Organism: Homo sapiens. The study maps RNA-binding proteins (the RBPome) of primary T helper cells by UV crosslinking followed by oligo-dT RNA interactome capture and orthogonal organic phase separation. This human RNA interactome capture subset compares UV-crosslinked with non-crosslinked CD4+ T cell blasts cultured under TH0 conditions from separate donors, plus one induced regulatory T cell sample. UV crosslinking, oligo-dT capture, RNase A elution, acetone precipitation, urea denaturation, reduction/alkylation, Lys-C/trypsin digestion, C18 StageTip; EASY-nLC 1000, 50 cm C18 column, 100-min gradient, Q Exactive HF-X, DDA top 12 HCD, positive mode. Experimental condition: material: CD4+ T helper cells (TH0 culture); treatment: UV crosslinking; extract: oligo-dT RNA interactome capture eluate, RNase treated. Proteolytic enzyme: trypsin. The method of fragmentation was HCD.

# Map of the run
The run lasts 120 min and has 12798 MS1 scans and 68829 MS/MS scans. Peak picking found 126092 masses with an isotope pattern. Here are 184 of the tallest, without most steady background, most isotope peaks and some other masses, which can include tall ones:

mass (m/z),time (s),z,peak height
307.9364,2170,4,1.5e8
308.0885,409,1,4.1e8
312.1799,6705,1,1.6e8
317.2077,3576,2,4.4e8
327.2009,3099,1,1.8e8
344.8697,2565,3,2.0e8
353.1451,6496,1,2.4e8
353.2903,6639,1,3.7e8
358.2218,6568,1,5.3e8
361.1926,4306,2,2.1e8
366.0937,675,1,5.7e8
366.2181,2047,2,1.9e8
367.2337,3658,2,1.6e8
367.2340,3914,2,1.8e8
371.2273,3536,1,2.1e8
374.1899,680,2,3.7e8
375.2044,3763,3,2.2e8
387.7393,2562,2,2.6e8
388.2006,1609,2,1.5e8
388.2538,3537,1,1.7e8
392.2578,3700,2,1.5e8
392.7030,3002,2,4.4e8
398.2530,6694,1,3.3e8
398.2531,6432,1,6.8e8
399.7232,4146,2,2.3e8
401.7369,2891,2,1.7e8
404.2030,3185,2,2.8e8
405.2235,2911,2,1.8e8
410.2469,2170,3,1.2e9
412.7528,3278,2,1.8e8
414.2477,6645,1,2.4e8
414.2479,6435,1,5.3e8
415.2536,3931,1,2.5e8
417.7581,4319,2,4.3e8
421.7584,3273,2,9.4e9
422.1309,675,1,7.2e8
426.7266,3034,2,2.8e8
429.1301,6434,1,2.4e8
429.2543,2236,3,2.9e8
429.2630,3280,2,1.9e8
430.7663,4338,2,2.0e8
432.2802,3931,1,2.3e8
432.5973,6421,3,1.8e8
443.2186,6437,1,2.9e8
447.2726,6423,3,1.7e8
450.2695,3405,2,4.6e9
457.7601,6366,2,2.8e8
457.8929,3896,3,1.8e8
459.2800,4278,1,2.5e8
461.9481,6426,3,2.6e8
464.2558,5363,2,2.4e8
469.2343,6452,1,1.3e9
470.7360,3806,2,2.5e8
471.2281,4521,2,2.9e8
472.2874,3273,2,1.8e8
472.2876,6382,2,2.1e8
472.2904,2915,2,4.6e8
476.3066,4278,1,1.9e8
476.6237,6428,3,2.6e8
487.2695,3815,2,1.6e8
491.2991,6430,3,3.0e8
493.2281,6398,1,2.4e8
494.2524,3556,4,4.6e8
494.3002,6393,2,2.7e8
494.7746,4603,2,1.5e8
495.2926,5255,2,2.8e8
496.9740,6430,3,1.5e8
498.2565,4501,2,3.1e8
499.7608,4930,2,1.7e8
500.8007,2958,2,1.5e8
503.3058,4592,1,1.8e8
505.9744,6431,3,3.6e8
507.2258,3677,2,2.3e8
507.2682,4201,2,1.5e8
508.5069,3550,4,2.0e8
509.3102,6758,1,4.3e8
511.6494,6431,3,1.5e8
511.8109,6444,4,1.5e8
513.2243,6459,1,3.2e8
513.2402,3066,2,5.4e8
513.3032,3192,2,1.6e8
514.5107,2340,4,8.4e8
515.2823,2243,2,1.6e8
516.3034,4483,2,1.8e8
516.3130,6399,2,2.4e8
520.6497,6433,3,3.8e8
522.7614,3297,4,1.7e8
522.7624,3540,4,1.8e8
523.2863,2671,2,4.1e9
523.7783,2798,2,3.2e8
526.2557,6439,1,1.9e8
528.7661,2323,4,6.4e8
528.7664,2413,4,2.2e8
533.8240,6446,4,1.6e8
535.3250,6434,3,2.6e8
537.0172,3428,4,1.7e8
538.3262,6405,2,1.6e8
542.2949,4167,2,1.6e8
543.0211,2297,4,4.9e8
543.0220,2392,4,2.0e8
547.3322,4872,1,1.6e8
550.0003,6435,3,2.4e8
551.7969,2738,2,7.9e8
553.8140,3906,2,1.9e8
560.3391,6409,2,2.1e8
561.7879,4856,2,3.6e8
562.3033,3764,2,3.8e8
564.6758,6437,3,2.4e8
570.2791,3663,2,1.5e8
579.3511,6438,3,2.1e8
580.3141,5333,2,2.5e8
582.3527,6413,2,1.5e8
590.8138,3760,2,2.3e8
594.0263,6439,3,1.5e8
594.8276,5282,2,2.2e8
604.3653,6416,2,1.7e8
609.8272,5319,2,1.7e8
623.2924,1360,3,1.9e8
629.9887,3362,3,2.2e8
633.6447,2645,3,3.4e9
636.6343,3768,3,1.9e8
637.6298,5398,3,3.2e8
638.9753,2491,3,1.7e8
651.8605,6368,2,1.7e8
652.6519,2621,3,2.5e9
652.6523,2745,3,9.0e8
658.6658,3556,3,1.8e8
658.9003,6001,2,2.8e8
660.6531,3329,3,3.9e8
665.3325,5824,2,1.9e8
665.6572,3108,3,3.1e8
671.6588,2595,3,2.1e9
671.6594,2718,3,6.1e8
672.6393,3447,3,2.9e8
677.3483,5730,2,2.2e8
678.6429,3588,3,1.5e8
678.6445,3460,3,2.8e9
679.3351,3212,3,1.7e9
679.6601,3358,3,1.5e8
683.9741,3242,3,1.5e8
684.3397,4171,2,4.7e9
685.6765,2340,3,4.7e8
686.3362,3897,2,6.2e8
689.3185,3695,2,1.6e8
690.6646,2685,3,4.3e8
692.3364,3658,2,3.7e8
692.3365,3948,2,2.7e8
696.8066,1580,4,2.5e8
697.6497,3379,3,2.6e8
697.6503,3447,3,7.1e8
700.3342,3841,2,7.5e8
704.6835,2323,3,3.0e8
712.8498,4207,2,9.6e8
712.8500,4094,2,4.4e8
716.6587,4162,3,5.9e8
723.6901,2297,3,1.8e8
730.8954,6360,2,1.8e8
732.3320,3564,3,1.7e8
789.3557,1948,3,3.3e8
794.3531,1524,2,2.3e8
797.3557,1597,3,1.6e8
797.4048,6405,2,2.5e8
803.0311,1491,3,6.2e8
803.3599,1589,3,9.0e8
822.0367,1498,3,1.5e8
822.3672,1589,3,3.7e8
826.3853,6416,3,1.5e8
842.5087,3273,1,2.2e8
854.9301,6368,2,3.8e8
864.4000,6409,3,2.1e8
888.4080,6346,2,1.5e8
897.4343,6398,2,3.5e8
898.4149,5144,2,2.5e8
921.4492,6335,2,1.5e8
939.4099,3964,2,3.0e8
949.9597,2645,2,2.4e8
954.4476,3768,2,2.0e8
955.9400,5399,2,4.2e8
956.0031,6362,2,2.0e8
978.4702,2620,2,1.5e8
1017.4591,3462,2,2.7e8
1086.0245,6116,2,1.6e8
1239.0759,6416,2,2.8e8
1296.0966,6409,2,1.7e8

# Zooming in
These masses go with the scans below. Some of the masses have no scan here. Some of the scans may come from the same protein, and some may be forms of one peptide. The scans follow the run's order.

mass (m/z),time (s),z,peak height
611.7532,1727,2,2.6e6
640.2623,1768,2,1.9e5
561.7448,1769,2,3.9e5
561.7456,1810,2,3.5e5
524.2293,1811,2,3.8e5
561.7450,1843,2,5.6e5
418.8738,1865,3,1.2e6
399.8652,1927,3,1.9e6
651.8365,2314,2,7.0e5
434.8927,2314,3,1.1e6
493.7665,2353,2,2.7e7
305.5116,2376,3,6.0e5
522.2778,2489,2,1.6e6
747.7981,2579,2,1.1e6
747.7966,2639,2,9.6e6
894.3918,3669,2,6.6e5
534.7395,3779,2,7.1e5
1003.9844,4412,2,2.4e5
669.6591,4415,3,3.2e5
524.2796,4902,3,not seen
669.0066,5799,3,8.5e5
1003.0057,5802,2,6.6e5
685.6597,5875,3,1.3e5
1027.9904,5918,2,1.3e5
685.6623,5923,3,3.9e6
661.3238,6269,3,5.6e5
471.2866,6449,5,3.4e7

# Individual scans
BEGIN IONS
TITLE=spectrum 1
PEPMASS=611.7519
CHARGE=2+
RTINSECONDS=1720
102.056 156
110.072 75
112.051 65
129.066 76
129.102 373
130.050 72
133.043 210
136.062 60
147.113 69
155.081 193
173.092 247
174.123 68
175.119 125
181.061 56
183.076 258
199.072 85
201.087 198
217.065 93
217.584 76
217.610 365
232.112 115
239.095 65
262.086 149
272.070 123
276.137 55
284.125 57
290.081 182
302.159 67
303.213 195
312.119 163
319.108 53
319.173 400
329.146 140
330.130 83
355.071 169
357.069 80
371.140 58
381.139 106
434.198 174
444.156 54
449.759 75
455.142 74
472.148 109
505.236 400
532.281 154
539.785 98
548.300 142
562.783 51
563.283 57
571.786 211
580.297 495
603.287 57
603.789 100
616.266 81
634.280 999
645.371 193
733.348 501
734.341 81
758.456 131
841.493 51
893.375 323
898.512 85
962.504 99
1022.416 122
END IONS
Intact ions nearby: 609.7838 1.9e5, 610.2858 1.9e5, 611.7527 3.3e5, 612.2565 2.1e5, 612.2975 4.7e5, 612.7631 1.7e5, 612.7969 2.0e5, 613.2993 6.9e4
Proposed sequence: EAEC[Carbamidomethyl]VEADSGR
Probability: 99%
Matched peaks: 102.056 a_1; 133.043 imm(C(cam)); 173.092 a_2; 175.119 y_1; 183.076 b_2-H2O; 201.087 b_2; 262.086 int EC[Carbamidomethyl]-CO; 272.070 int EC[Carbamidomethyl]-H2O; 290.081 int EC[Carbamidomethyl]; 312.119 b_3-H2O; 319.173 y_3; 330.130 b_3; 434.198 y_4; 472.148 b_4-H2O; 505.236 y_5; 616.266 y_6-H2O; 634.280 y_6; 733.348 y_7; 893.375 y_8; 1022.416 y_9

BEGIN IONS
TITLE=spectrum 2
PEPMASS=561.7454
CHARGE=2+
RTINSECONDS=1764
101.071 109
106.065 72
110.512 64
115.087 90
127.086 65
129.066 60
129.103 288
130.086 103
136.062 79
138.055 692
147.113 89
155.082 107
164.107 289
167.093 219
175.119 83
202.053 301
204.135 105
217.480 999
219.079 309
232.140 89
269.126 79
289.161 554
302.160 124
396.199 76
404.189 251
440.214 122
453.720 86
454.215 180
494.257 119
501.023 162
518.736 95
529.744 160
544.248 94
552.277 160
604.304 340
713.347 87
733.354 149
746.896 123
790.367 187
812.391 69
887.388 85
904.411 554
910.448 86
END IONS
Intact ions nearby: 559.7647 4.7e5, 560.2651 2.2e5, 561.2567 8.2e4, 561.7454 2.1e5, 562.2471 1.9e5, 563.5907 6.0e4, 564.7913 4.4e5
Proposed sequence: AM[Oxidation]NGESLD[Carbamidomethyl]GR
Probability: 50%
Matched peaks: 155.082 b_2-CH4SO; 175.119 y_1; 219.079 b_2; 232.140 y_2; 269.126 b_3-CH4SO; 404.189 y_3; 529.744 parent-CH4SO^2; 604.304 y_5; 733.354 y_6; 790.367 y_7; 887.388 y_8-NH3; 904.411 y_8

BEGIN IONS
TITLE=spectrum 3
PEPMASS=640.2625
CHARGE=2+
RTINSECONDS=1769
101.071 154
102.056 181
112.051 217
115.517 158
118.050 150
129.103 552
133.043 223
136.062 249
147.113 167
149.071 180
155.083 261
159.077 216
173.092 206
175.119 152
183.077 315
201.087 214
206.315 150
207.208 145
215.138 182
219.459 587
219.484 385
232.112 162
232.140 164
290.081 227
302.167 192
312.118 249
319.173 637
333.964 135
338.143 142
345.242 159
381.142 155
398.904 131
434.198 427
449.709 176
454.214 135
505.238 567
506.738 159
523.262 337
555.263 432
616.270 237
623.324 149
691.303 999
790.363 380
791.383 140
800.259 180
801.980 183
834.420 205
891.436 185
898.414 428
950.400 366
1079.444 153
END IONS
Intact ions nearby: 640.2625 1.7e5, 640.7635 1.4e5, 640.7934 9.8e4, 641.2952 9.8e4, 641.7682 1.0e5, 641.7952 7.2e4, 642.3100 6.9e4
Compared with scan 1, this peptide measures about 57.02 Da heavier. The peaks in common include scan 1's b_2, y_1, y_3, y_4 and y_5. Moved by the same mass: scan 1's y_6 to 691.303, y_7 to 790.363, y_8 to 950.400, y_9 to 1079.444.
Proposed sequence: EAEC[Carbamidomethyl]VE[Carbamidomethyl]ADSGR
Probability: 90%
Matched peaks: 102.056 a_1; 133.043 imm(C(cam)); 173.092 a_2; 175.119 y_1; 183.077 b_2-H2O; 201.087 b_2; 232.140 y_2; 312.118 b_3-H2O; 319.173 y_3; 434.198 y_4; 505.238 y_5; 691.303 y_6; 790.363 y_7; 950.400 y_8; 1079.444 y_9

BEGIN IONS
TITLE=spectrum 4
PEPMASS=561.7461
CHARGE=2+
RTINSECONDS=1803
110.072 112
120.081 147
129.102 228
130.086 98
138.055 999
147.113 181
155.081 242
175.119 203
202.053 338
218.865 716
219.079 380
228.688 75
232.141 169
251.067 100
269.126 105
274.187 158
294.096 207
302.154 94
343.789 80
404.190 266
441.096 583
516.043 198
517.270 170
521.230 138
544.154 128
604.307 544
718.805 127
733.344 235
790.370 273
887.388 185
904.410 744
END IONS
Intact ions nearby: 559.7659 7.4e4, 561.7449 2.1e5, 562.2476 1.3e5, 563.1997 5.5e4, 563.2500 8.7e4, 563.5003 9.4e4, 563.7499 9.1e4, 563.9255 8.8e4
Proposed sequence: AM[Oxidation]NGESLD[Carbamidomethyl]GR
Probability: 90%
Matched peaks: 155.081 b_2-CH4SO; 175.119 y_1; 219.079 b_2; 232.141 y_2; 269.126 b_3-CH4SO; 404.190 y_3; 517.270 y_4; 604.307 y_5; 733.344 y_6; 790.370 y_7; 887.388 y_8-NH3; 904.410 y_8

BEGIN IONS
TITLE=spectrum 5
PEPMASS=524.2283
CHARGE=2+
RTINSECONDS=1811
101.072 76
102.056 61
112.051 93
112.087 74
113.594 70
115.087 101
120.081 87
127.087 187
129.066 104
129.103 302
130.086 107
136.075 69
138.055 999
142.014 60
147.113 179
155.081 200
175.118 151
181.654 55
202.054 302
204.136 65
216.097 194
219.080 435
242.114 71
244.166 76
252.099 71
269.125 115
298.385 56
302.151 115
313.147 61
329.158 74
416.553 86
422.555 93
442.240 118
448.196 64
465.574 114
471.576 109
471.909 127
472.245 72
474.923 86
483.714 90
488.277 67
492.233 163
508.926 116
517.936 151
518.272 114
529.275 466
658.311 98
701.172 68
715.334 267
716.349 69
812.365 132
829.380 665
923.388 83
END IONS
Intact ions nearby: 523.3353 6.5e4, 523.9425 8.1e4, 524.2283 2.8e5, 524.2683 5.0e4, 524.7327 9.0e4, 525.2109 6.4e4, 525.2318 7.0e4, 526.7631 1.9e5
Compared with scan 4, the neutral mass is about 75.04 Da lighter. The peaks in common include scan 4's b_2 and y_1. Shifted by that mass: that scan's y_3 to 329.158, y_4 to 442.240, y_5 to 529.275, y_6 to 658.311, y_7 to 715.334.
Proposed sequence: AM[Oxidation]NGESLD[Dehydrated]GR
Probability: 85%
Matched peaks: 102.056 imm(E); 112.087 imm(R-NH3); 155.081 b_2-CH4SO; 175.118 y_1; 219.080 b_2; 269.125 b_3-CH4SO; 329.158 y_3; 442.240 y_4; 492.233 parent-CH4SO^2; 529.275 y_5; 658.311 y_6; 715.334 y_7; 812.365 y_8-NH3; 829.380 y_8

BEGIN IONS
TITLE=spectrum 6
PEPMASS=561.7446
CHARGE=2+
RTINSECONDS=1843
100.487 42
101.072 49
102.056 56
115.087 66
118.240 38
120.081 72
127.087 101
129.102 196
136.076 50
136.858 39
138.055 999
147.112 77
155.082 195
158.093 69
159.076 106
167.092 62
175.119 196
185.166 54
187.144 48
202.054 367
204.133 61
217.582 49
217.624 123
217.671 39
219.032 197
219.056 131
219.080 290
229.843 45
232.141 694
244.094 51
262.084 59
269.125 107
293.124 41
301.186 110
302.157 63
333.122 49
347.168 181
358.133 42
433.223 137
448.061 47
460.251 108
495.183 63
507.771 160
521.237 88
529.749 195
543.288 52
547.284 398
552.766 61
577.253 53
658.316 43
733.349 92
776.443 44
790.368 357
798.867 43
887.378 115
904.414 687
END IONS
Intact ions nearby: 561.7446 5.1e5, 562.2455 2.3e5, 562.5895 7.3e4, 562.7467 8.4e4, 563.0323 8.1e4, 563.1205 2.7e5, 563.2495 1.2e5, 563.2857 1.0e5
The same precursor as scan 4. A modification may sit on another residue here, which would move the fragments between the two sites. Recurring here: that scan's b_2, y_1, y_2, y_6, y_7 and y_8.
Proposed sequence: AM[Oxidation]NGE[Carbamidomethyl]SLDGR
Probability: 90%
Matched peaks: 155.082 b_2-CH4SO; 158.093 y_1-NH3; 175.119 y_1; 219.080 b_2; 232.141 y_2; 244.094 int GE[Carbamidomethyl]; 262.084 int M[Oxidation]N; 269.125 b_3-CH4SO; 333.122 b_3; 347.168 y_3; 358.133 int NGE[Carbamidomethyl]; 460.251 y_4; 529.749 parent-CH4SO^2; 547.284 y_5; 733.349 y_6; 790.368 y_7; 887.378 y_8-NH3; 904.414 y_8

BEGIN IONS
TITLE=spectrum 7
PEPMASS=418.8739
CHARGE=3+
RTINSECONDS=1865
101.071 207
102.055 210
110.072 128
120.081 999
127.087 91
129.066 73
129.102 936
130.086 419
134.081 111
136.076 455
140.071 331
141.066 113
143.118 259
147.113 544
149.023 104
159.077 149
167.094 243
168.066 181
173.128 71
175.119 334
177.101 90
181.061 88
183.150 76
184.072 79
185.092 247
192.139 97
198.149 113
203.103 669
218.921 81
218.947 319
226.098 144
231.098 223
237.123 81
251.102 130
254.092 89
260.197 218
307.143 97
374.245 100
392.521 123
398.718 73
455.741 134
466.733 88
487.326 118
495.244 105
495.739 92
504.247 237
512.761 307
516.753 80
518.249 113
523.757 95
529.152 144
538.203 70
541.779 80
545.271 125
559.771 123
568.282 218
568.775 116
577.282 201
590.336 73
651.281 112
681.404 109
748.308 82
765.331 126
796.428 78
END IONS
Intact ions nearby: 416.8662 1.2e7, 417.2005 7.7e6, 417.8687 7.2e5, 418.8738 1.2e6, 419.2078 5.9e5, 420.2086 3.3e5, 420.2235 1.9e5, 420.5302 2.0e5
Proposed sequence: TENNDH[Carbamidomethyl]INLK
Probability: 85%
Matched peaks: 102.055 imm(E); 110.072 imm(H); 129.102 y_1-H2O; 130.086 y_1-NH3; 147.113 y_1; 203.103 a_2; 231.098 b_2; 260.197 y_2; 374.245 y_3; 398.718 y_6^2; 455.741 y_7^2; 487.326 y_4; 504.247 y_8-NH3^2; 512.761 y_8^2; 538.203 int NNDH[Carbamidomethyl]; 568.282 y_9-H2O^2; 568.775 y_9-NH3^2; 577.282 y_9^2; 681.404 y_5; 796.428 y_6

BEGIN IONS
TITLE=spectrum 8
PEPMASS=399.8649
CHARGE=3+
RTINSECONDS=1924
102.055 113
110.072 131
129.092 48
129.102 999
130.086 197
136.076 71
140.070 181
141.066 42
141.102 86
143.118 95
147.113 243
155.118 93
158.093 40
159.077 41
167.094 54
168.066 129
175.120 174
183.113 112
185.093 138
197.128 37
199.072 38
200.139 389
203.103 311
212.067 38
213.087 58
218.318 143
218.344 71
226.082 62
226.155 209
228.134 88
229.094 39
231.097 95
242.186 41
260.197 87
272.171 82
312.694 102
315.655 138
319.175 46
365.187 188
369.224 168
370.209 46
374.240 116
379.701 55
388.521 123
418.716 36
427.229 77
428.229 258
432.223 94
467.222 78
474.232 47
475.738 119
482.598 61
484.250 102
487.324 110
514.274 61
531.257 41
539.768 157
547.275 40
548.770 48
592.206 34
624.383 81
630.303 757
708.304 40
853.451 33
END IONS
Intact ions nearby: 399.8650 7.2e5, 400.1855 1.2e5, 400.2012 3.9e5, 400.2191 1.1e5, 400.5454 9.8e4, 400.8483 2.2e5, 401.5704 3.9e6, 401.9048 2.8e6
Relative to scan 7, the neutral mass is about 57.03 Da lighter. Recurring here: scan 7's b_2, y_1, y_2, y_3 and y_4. Shifted by that mass, divided by the ion's charge: scan 7's y_5 to 624.383, y_6^2 to 370.209, y_7^2 to 427.229, y_8^2 to 484.250, y_9^2 to 548.770.
Proposed sequence: TENNDHINLK
Probability: 99%
Matched peaks: 102.055 imm(E); 110.072 imm(H); 129.102 y_1-H2O; 130.086 y_1-NH3; 147.113 y_1; 203.103 a_2; 213.087 b_2-H2O; 231.097 b_2; 242.186 y_2-H2O; 260.197 y_2; 312.694 y_5^2; 370.209 y_6^2; 374.240 y_3; 418.716 y_7-NH3^2; 427.229 y_7^2; 475.738 y_8-NH3^2; 484.250 y_8^2; 487.324 y_4; 539.768 y_9-H2O^2; 548.770 y_9^2; 624.383 y_5; 853.451 y_7

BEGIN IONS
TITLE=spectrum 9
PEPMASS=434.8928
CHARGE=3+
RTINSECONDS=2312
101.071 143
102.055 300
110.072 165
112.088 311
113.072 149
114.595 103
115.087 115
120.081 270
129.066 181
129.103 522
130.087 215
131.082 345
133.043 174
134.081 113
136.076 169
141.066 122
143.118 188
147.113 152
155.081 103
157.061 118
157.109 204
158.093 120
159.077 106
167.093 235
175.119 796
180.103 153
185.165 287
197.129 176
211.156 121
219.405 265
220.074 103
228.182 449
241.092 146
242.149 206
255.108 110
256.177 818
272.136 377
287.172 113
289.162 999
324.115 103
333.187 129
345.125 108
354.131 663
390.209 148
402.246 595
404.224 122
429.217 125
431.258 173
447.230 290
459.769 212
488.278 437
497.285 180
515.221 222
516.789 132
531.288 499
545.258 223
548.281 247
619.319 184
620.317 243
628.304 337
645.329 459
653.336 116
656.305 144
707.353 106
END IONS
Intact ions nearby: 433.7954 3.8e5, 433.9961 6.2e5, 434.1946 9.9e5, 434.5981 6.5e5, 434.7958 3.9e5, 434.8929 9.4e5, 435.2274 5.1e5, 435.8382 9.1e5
Proposed sequence: [Carbamidomethyl]-TKEEINELNR
Probability: 85%
Matched peaks: 102.055 imm(E); 112.088 imm(R-NH3); 131.082 a_1; 157.109 y_1-H2O; 158.093 y_1-NH3; 159.077 b_1; 175.119 y_1; 272.136 y_2-NH3; 287.172 b_2; 289.162 y_2; 402.246 y_3; 429.217 parent-NH3^3; 531.288 y_4; 545.258 b_4; 628.304 y_5-NH3; 645.329 y_5

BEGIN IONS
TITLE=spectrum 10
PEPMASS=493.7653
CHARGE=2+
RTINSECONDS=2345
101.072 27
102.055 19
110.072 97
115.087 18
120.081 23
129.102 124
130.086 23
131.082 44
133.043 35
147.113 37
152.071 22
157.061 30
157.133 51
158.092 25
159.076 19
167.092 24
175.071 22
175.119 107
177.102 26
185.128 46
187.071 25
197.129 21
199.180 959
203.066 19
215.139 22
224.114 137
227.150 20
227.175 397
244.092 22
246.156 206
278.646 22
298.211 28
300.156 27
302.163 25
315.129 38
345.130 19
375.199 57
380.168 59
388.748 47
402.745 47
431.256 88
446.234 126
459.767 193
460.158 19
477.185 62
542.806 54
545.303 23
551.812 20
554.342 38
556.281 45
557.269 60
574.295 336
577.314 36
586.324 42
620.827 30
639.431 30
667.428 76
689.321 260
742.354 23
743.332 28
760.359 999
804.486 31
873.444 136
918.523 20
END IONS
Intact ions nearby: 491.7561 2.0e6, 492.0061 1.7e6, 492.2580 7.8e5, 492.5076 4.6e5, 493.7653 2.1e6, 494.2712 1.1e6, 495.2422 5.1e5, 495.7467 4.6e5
Proposed sequence: LLADQAEAR
Probability: 99%
Matched peaks: 101.072 imm(Q); 102.055 imm(E); 157.133 int LA-CO; 158.092 y_1-NH3; 159.076 int AD-CO; 175.119 y_1; 185.128 int LA; 187.071 int AD; 199.180 a_2; 227.175 b_2; 244.092 int DQ; 246.156 y_2; 278.646 y_5-H2O^2; 298.211 b_3; 300.156 int LAD; 315.129 int ADQ; 375.199 y_3; 446.234 y_4; 556.281 y_5-H2O; 557.269 y_5-NH3; 574.295 y_5; 689.321 y_6; 742.354 y_7-H2O; 743.332 y_7-NH3; 760.359 y_7; 873.444 y_8

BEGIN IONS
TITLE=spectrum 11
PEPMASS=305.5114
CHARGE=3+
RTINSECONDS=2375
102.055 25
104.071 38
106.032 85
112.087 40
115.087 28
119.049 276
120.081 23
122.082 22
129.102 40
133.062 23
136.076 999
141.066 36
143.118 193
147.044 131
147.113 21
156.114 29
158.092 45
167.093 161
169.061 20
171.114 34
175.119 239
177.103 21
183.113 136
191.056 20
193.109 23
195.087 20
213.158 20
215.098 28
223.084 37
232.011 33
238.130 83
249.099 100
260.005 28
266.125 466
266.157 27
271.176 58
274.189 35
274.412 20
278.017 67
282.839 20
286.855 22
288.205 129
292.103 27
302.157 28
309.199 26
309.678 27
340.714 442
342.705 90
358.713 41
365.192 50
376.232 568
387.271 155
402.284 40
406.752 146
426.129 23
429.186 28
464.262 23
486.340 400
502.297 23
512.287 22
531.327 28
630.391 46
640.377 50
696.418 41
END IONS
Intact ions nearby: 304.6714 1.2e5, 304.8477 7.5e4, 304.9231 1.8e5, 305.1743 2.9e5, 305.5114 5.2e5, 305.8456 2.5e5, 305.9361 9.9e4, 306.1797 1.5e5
Proposed sequence: YAH[Carbamidomethyl]VVLR
Probability: 90%
Matched peaks: 112.087 imm(R-NH3); 136.076 imm(Y); 158.092 y_1-NH3; 175.119 y_1; 213.158 int VL; 215.098 b_3^2; 238.130 int AH[Carbamidomethyl]-CO; 266.125 int AH[Carbamidomethyl]; 271.176 y_2-NH3; 288.205 y_2; 340.714 y_5^2; 365.192 int AH[Carbamidomethyl]V; 376.232 y_6^2; 387.271 y_3; 429.186 b_3; 464.262 int AH[Carbamidomethyl]VV; 486.340 y_4

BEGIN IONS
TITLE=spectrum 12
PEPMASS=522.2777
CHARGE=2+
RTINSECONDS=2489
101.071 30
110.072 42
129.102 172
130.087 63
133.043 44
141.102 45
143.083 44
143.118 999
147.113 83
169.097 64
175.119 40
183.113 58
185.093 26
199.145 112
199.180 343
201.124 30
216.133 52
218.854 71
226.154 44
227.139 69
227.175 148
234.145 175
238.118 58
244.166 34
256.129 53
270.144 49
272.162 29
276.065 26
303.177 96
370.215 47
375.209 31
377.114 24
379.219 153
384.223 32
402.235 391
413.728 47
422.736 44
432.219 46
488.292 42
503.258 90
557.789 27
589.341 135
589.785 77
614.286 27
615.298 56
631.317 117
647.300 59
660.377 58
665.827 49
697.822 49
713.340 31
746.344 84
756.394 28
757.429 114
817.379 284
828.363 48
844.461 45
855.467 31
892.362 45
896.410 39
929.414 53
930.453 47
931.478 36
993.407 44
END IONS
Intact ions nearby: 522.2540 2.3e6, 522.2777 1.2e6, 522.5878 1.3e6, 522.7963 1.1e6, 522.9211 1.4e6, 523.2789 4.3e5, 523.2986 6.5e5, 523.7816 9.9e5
Against scan 10, the neutral mass is about 57.02 Da heavier. Recurring here: that scan's b_2 and y_1. Shifted by that mass: scan 10's y_3 to 432.219, y_4 to 503.258, y_5 to 631.317, y_6 to 746.344, y_7 to 817.379.
Proposed sequence: LLADQAE[Carbamidomethyl]AR
Probability: 50%
Matched peaks: 101.071 imm(Q); 175.119 y_1; 199.180 a_2; 227.175 b_2; 432.219 y_3; 503.258 y_4; 614.286 y_5-NH3; 631.317 y_5; 746.344 y_6; 817.379 y_7; 930.453 y_8

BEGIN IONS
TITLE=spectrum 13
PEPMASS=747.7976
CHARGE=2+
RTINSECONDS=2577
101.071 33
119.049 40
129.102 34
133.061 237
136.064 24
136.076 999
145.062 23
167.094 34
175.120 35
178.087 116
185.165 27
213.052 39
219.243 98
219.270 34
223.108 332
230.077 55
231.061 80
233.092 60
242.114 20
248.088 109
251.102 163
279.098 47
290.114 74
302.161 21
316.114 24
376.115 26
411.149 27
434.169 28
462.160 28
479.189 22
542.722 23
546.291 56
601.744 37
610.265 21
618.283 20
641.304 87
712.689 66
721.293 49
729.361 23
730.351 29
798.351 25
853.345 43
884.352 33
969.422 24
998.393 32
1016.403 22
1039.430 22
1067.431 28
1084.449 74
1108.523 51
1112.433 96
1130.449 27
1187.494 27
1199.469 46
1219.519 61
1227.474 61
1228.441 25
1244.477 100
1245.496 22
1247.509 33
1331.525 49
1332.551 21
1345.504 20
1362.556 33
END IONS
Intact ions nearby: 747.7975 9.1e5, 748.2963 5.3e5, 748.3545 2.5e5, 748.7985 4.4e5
Proposed sequence: YSGGNYRD[Carbamidomethyl]NYDN
Probability: 75%
Matched peaks: 133.061 y_1; 136.076 imm(Y); 145.062 int SG; 223.108 a_2; 230.077 y_2-H2O; 231.061 y_2-NH3; 233.092 b_2-H2O; 248.088 y_2; 251.102 b_2; 279.098 int YD; 290.114 b_3-H2O; 411.149 y_3; 462.160 b_5-NH3; 479.189 b_5; 542.722 b_9^2; 798.351 b_7; 853.345 y_6; 998.393 y_7-H2O; 1016.403 y_7; 1067.431 b_9-NH3; 1084.449 b_9; 1112.433 y_8-H2O; 1130.449 y_8; 1187.494 y_9; 1219.519 a_10; 1227.474 y_10-NH3; 1244.477 y_10; 1247.509 b_10; 1331.525 y_11; 1345.504 b_11-NH3; 1362.556 b_11

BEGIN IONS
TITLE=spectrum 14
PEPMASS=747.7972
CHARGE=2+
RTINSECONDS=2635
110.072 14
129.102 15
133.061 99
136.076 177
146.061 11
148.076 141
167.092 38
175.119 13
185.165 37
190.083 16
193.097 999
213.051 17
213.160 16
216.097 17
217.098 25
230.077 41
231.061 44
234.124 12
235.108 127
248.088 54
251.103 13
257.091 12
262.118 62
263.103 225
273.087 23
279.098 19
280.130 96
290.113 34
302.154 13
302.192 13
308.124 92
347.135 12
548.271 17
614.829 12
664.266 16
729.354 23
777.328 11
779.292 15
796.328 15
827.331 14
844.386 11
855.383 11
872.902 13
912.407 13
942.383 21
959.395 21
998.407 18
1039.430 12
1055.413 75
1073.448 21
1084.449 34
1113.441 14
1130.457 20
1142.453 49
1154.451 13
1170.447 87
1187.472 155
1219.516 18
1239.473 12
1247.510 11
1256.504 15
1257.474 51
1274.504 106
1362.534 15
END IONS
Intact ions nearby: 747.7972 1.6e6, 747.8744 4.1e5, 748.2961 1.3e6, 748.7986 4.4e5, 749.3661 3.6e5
Proposed sequence: [Carbamidomethyl]-YSGGNYRDNYDN
Probability: 80%
Matched peaks: 133.061 y_1; 136.076 imm(Y); 193.097 a_1; 230.077 y_2-H2O; 231.061 y_2-NH3; 248.088 y_2; 251.103 int YD-CO; 279.098 int YD; 280.130 a_2; 290.113 b_2-H2O; 308.124 b_2; 347.135 b_3-H2O; 779.292 y_6-NH3; 796.328 y_6; 855.383 b_7; 959.395 y_7; 1055.413 y_8-H2O; 1073.448 y_8; 1084.449 b_9; 1113.441 y_9-NH3; 1130.457 y_9; 1170.447 y_10-NH3; 1187.472 y_10; 1219.516 a_10; 1247.510 b_10; 1256.504 y_11-H2O; 1257.474 y_11-NH3; 1274.504 y_11; 1362.534 b_11

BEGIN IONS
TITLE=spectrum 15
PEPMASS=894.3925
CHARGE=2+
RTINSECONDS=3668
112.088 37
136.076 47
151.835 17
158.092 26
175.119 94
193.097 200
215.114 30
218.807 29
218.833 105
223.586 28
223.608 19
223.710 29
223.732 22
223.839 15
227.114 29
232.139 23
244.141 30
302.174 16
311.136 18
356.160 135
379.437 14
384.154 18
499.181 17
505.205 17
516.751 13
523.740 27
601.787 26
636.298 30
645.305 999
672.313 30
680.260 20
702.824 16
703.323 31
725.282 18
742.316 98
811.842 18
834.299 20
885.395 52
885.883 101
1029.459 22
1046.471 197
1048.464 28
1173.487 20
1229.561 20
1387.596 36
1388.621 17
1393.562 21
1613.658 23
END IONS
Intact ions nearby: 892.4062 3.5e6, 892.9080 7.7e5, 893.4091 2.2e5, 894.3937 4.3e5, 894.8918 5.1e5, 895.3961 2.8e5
Proposed sequence: [Carbamidomethyl]-YYDSRPGGYGYGYGR
Probability: 65%
Matched peaks: 112.088 imm(R-NH3); 136.076 imm(Y); 158.092 y_1-NH3; 175.119 y_1; 193.097 a_1; 215.114 y_2-NH3; 232.139 y_2; 244.141 int SR; 356.160 a_2; 384.154 b_2; 499.181 b_3; 523.740 y_10^2; 601.787 y_11^2; 636.298 y_12-H2O^2; 645.305 y_12^2; 672.313 y_6; 702.824 y_13^2; 725.282 b_5-NH3; 742.316 b_5; 885.395 parent-H2O^2; 885.883 parent-NH3^2; 1029.459 y_10-NH3; 1046.471 y_10; 1173.487 b_10; 1387.596 y_13-NH3; 1393.562 b_12; 1613.658 b_14

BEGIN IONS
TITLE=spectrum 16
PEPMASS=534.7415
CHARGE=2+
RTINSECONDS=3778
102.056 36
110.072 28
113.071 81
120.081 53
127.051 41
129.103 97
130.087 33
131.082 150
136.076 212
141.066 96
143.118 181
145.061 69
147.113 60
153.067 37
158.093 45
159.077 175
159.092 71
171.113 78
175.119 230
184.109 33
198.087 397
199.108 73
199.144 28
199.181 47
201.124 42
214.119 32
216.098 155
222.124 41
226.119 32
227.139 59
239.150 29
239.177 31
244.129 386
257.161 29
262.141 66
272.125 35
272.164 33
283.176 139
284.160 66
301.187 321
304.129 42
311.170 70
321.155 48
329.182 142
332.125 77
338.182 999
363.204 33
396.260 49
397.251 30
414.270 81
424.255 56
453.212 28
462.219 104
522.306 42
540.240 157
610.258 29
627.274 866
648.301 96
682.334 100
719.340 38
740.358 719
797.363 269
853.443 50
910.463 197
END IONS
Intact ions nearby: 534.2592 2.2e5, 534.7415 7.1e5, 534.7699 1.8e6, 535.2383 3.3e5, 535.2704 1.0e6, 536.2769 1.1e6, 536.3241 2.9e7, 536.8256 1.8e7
Proposed sequence: [Carbamidomethyl]-DVDC[Carbamidomethyl]AYLR
Probability: 35%
Other contenders: D[Carbamidomethyl]VDC[Carbamidomethyl]AYLR, 25%; [Carbamidomethyl]-DVDC[Carbamidomethyl]ALYR, 5%
Matched peaks (top candidate): 136.076 imm(Y); 145.061 a_1; 158.093 y_1-NH3; 175.119 y_1; 244.129 a_2; 272.125 b_2; 522.306 y_4; 682.334 y_5; 797.363 y_6

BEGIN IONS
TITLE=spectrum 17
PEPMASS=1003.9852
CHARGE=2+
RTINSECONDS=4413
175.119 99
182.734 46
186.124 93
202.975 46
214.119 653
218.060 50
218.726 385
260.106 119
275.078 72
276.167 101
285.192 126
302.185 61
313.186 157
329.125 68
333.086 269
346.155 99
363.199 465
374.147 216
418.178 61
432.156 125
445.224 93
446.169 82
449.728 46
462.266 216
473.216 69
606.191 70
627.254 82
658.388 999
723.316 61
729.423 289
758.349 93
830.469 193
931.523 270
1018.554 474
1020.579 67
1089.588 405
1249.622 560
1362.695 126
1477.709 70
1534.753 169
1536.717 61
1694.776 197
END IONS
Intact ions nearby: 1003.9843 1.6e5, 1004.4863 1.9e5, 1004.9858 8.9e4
Proposed sequence: GGVVC[Carbamidomethyl]GDLC[Carbamidomethyl]ASTTAPVVSTR
Probability: 99%
Matched peaks: 175.119 y_1; 186.124 a_3; 214.119 b_3; 218.060 int C[Carbamidomethyl]G; 260.106 int VC[Carbamidomethyl]; 276.167 y_2; 285.192 a_4; 313.186 b_4; 333.086 int C[Carbamidomethyl]GD; 363.199 y_3; 432.156 int VC[Carbamidomethyl]GD; 445.224 a_5; 446.169 int C[Carbamidomethyl]GDL; 462.266 y_4; 473.216 b_5; 627.254 b_7-H2O; 658.388 y_6; 729.423 y_7; 758.349 b_8; 830.469 y_8; 931.523 y_9; 1018.554 y_10; 1089.588 y_11; 1249.622 y_12; 1362.695 y_13; 1477.709 y_14; 1534.753 y_15; 1694.776 y_16

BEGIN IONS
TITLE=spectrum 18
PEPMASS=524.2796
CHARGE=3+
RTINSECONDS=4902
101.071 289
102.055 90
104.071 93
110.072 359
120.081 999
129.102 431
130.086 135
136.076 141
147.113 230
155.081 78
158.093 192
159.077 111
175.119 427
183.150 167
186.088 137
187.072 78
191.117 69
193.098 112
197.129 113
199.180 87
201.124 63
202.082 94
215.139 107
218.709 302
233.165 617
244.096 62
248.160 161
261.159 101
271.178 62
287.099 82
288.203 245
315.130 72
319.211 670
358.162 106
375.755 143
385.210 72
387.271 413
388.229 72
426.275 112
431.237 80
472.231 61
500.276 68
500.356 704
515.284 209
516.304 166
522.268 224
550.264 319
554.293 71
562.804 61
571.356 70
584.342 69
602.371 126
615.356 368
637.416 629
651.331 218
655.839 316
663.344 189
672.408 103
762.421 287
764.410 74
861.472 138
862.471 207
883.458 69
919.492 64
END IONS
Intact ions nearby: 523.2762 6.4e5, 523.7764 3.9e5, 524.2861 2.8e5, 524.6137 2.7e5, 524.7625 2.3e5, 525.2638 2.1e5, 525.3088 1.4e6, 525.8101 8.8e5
Proposed sequence: FIADQLDH[Carbamidomethyl]LNVTK
Probability: 30%
Other contenders: FIADQLD[Carbamidomethyl]HLNVTK, 10%
Matched peaks (top candidate): 101.071 imm(Q); 110.072 imm(H); 120.081 imm(F); 129.102 y_1-H2O; 130.086 y_1-NH3; 147.113 y_1; 233.165 a_2; 248.160 y_2; 261.159 b_2; 315.130 int ADQ; 554.293 y_9-NH3^2; 562.804 y_9^2; 655.839 y_11^2; 883.458 y_7

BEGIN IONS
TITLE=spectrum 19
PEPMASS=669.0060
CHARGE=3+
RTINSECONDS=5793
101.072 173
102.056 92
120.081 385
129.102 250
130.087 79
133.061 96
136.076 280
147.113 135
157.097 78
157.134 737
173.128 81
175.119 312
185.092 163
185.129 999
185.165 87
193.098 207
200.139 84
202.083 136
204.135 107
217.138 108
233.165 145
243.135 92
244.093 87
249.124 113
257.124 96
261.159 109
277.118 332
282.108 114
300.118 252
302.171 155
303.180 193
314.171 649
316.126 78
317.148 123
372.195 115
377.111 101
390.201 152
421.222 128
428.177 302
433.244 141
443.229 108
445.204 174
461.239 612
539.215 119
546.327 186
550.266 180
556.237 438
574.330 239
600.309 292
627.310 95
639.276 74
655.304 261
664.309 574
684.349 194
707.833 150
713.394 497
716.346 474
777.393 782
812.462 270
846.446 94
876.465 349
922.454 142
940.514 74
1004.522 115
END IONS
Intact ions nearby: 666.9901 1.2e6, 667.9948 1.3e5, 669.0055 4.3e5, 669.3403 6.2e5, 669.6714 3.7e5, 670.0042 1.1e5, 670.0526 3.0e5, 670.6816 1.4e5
Proposed sequence: ALEFIPSDQQVINEM[Oxidation]VR
Probability: 99%
Matched peaks: 101.072 imm(Q); 102.056 imm(E); 120.081 imm(F); 157.097 int PS-CO; 157.134 a_2; 175.119 y_1; 185.092 int PS; 185.129 b_2; 233.165 int FI-CO; 243.135 int LE; 244.093 int DQ; 249.124 int EF-CO; 257.124 int QQ; 261.159 int FI; 277.118 int EF; 282.108 int PSD-H2O; 300.118 int PSD; 314.171 b_3; 372.195 int LEF-H2O; 390.201 int LEF; 421.222 y_3; 428.177 int PSDQ; 433.244 a_4; 443.229 b_4-H2O; 461.239 b_4; 546.327 a_5; 550.266 y_4; 556.237 int PSDQQ; 574.330 b_5; 600.309 y_5-CH4SO; 655.304 int PSDQQV; 664.309 y_5; 684.349 y_12-CH4SO^2; 707.833 y_12-NH3^2; 713.394 y_6-CH4SO; 716.346 y_12^2; 777.393 y_6; 812.462 y_7-CH4SO; 876.465 y_7; 1004.522 y_8

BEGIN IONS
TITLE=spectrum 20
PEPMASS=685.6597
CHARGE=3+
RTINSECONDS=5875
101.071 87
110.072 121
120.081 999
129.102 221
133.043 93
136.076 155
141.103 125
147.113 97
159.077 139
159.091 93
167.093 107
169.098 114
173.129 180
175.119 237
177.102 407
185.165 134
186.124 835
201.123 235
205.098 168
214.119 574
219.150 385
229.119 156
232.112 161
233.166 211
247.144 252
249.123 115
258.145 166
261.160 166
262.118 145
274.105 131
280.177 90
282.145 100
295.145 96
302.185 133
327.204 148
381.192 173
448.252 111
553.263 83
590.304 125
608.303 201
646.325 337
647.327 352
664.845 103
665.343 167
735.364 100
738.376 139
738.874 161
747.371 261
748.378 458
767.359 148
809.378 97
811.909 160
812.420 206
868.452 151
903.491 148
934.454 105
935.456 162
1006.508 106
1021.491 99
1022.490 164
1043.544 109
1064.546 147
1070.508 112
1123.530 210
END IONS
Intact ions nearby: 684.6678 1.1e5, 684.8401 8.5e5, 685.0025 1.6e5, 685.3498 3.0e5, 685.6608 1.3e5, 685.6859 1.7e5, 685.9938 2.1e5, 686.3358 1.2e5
Proposed sequence: no peptide assigned

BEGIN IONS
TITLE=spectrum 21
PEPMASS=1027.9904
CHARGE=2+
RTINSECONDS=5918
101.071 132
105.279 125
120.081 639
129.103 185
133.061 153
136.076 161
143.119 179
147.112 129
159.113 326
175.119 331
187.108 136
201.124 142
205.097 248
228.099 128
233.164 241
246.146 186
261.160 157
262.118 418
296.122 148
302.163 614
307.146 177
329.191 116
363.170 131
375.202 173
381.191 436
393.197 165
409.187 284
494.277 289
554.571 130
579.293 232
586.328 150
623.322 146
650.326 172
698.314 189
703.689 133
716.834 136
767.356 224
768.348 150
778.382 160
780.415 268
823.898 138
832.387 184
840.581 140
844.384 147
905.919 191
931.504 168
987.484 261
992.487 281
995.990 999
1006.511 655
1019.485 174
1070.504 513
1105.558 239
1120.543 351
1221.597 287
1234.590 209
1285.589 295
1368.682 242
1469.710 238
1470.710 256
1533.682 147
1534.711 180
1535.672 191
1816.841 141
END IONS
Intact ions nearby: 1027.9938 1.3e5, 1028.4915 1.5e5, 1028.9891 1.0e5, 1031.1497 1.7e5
Proposed sequence: GFGFITFTNPEH[Carbamidomethyl]ASVAM[Oxidation]R
Probability: 55%
Other contenders: GFGFITFTNPE[Carbamidomethyl]HASVAM[Oxidation]R, 20%
Matched peaks (top candidate): 120.081 imm(F); 175.119 y_1; 205.097 b_2; 262.118 b_3; 329.191 y_3-CH4SO; 381.191 a_4; 393.197 y_3; 409.187 b_4; 579.293 y_5; 586.328 y_6-CH4SO; 623.322 b_6; 650.326 y_6; 716.834 y_12^2; 767.356 y_13^2; 780.415 y_7-CH4SO; 823.898 y_14^2; 995.990 parent-CH4SO^2; 1006.511 y_9-CH4SO; 1019.485 parent-NH3^2; 1070.504 y_9; 1120.543 y_10-CH4SO; 1221.597 y_11-CH4SO; 1285.589 y_11; 1469.710 y_13-CH4SO; 1470.710 y_13-CH4SO isotope

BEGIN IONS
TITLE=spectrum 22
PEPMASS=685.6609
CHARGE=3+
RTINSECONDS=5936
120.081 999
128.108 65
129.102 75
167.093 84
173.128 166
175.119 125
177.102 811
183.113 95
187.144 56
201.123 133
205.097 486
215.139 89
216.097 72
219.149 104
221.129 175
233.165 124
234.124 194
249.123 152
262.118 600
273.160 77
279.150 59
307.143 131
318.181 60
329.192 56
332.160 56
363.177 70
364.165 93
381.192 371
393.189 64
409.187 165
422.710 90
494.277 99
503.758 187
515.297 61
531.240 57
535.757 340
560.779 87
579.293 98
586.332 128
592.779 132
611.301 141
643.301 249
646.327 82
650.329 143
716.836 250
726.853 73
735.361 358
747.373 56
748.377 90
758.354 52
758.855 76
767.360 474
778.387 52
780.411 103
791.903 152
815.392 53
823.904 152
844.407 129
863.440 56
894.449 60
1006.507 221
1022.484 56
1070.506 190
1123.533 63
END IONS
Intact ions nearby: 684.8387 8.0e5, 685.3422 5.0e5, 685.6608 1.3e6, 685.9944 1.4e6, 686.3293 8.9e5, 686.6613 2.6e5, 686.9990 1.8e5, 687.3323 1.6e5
Proposed sequence: GFGFITFTNPEH[Carbamidomethyl]ASVAM[Oxidation]R
Probability: 90%
Matched peaks: 120.081 imm(F); 175.119 y_1; 177.102 a_2; 187.144 int IT-CO; 205.097 b_2; 215.139 int IT; 216.097 int TN; 221.129 int TF-CO; 234.124 a_3; 249.123 int TF; 262.118 b_3; 318.181 int GFI; 329.192 y_3-CH4SO; 381.192 a_4; 393.189 y_3; 409.187 b_4; 422.710 y_7^2; 503.758 y_9-CH4SO^2; 515.297 y_5-CH4SO; 535.757 y_9^2; 560.779 y_10-CH4SO^2; 579.293 y_5; 586.332 y_6-CH4SO; 592.779 y_10^2; 611.301 y_11-CH4SO^2; 643.301 y_11^2; 650.329 y_6; 716.836 y_12^2; 735.361 y_13-CH4SO^2; 758.354 y_13-H2O^2; 758.855 y_13-H2O^2 isotope; 767.360 y_13^2; 780.411 y_7-CH4SO; 791.903 y_14-CH4SO^2; 815.392 y_14-NH3^2; 823.904 y_14^2; 844.407 y_7; 1006.507 y_9-CH4SO; 1070.506 y_9

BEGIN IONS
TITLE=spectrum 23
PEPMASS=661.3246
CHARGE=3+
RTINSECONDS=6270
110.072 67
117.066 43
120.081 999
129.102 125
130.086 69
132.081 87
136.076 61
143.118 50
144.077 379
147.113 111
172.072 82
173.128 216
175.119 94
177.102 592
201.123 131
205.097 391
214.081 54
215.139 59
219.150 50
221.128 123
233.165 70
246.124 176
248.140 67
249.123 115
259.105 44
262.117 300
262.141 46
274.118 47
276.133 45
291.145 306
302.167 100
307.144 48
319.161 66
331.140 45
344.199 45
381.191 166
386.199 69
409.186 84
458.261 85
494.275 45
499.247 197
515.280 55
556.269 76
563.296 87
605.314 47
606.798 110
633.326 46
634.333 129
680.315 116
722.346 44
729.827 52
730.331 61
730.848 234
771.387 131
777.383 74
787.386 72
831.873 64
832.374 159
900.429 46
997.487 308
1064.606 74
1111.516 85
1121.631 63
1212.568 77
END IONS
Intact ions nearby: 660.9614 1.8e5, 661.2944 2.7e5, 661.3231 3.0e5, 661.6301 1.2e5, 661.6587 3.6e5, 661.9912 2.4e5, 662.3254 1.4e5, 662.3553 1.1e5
Relative to scan 22, the neutral mass is about 73.01 Da lighter. Shared peaks include scan 22's b_2, b_3, b_4 and y_1. Moved by the same mass, divided by the ion's charge: that scan's y_7 to 771.387, y_7^2 to 386.199, y_9 to 997.487, y_9^2 to 499.247, y_10^2 to 556.269.
Proposed sequence: GFGFITFTNPEHASVAMR
Probability: 99%
Matched peaks: 110.072 imm(H); 120.081 imm(F); 175.119 y_1; 177.102 a_2; 205.097 b_2; 215.139 int IT; 221.128 int TF-CO; 249.123 int TF; 262.117 b_3; 381.191 a_4; 386.199 y_7^2; 409.186 b_4; 499.247 y_9^2; 556.269 y_10^2; 563.296 y_5; 605.314 b_6-H2O; 606.798 y_11^2; 634.333 y_6; 680.315 y_12^2; 722.346 y_13-NH3^2; 730.848 y_13^2; 771.387 y_7; 787.386 y_14^2; 900.429 y_8; 997.487 y_9; 1111.516 y_10; 1212.568 y_11

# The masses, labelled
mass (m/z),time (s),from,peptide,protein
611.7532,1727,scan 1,EAEC[Carbamidomethyl]VEADSGR,"KRT86 (or a close relative), a contaminant"
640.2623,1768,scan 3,EAEC[Carbamidomethyl]VE[Carbamidomethyl]ADSGR,"KRT86 (or a close relative), a contaminant"
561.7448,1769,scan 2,AM[Oxidation]NGESLD[Carbamidomethyl]GR (uncertain),"RBM3, if the peptide is right"
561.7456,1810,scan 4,AM[Oxidation]NGESLD[Carbamidomethyl]GR,RBM3
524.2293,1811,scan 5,AM[Oxidation]NGESLD[Dehydrated]GR,RBM3
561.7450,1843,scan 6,AM[Oxidation]NGE[Carbamidomethyl]SLDGR,RBM3
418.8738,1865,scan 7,TENNDH[Carbamidomethyl]INLK,SUMO2
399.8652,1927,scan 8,TENNDHINLK,SUMO2
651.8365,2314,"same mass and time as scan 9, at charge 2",[Carbamidomethyl]-TKEEINELNR,"KRT86 (or a close relative), a contaminant"
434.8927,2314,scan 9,[Carbamidomethyl]-TKEEINELNR,"KRT86 (or a close relative), a contaminant"
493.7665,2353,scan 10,LLADQAEAR,RPL19
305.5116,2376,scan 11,YAH[Carbamidomethyl]VVLR,RPS18
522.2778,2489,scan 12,LLADQAE[Carbamidomethyl]AR (uncertain),"RPL19, if the peptide is right"
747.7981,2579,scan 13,YSGGNYRD[Carbamidomethyl]NYDN (uncertain),"RBM3, if the peptide is right"
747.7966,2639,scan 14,[Carbamidomethyl]-YSGGNYRDNYDN (uncertain),"RBM3, if the peptide is right"
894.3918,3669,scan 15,[Carbamidomethyl]-YYDSRPGGYGYGYGR (uncertain),"RBM3, if the peptide is right"
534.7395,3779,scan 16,[Carbamidomethyl]-DVDC[Carbamidomethyl]AYLR (only a guess),"KRT86 (or a close relative), a contaminant, if the peptide is right"
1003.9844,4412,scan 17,GGVVC[Carbamidomethyl]GDLC[Carbamidomethyl]ASTTAPVVSTR,"KRT86 (or a close relative), a contaminant"
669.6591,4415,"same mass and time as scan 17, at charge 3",GGVVC[Carbamidomethyl]GDLC[Carbamidomethyl]ASTTAPVVSTR,"KRT86 (or a close relative), a contaminant"
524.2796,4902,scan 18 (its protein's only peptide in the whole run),FIADQLDH[Carbamidomethyl]LNVTK (only a guess),"MRPL57, if the peptide is right (rests on one peptide)"
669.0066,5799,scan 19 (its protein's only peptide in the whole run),ALEFIPSDQQVINEM[Oxidation]VR,PUM1 (rests on one peptide)
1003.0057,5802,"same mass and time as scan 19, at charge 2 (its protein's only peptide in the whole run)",ALEFIPSDQQVINEM[Oxidation]VR,PUM1 (rests on one peptide)
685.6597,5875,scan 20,unknown,-
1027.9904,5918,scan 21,GFGFITFTNPEH[Carbamidomethyl]ASVAM[Oxidation]R (uncertain),"RBM3, if the peptide is right"
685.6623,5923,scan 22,GFGFITFTNPEH[Carbamidomethyl]ASVAM[Oxidation]R,RBM3
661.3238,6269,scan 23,GFGFITFTNPEHASVAMR,RBM3
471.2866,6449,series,"probably an ethoxylated polymer, in a series with steps of C2H4O",-

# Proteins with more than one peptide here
- Scans 1, 3, 9 and 17: 3 peptides of Keratin, type II cuticular Hb6 (KRT86, O43790), a common contaminant. These scans cover residues 165-175, 318-327 and 433-452 of its 486 residues. 2 of the peptides could also come from a close relative. Scan 16 may belong here too.
- Scans 4, 5, 6, 22 and 23: 2 peptides of RNA-binding protein 3 (RBM3, P98179). These scans cover residues 48-75 of its 157 residues. Scans 2, 13, 14, 15 and 21 may belong here too.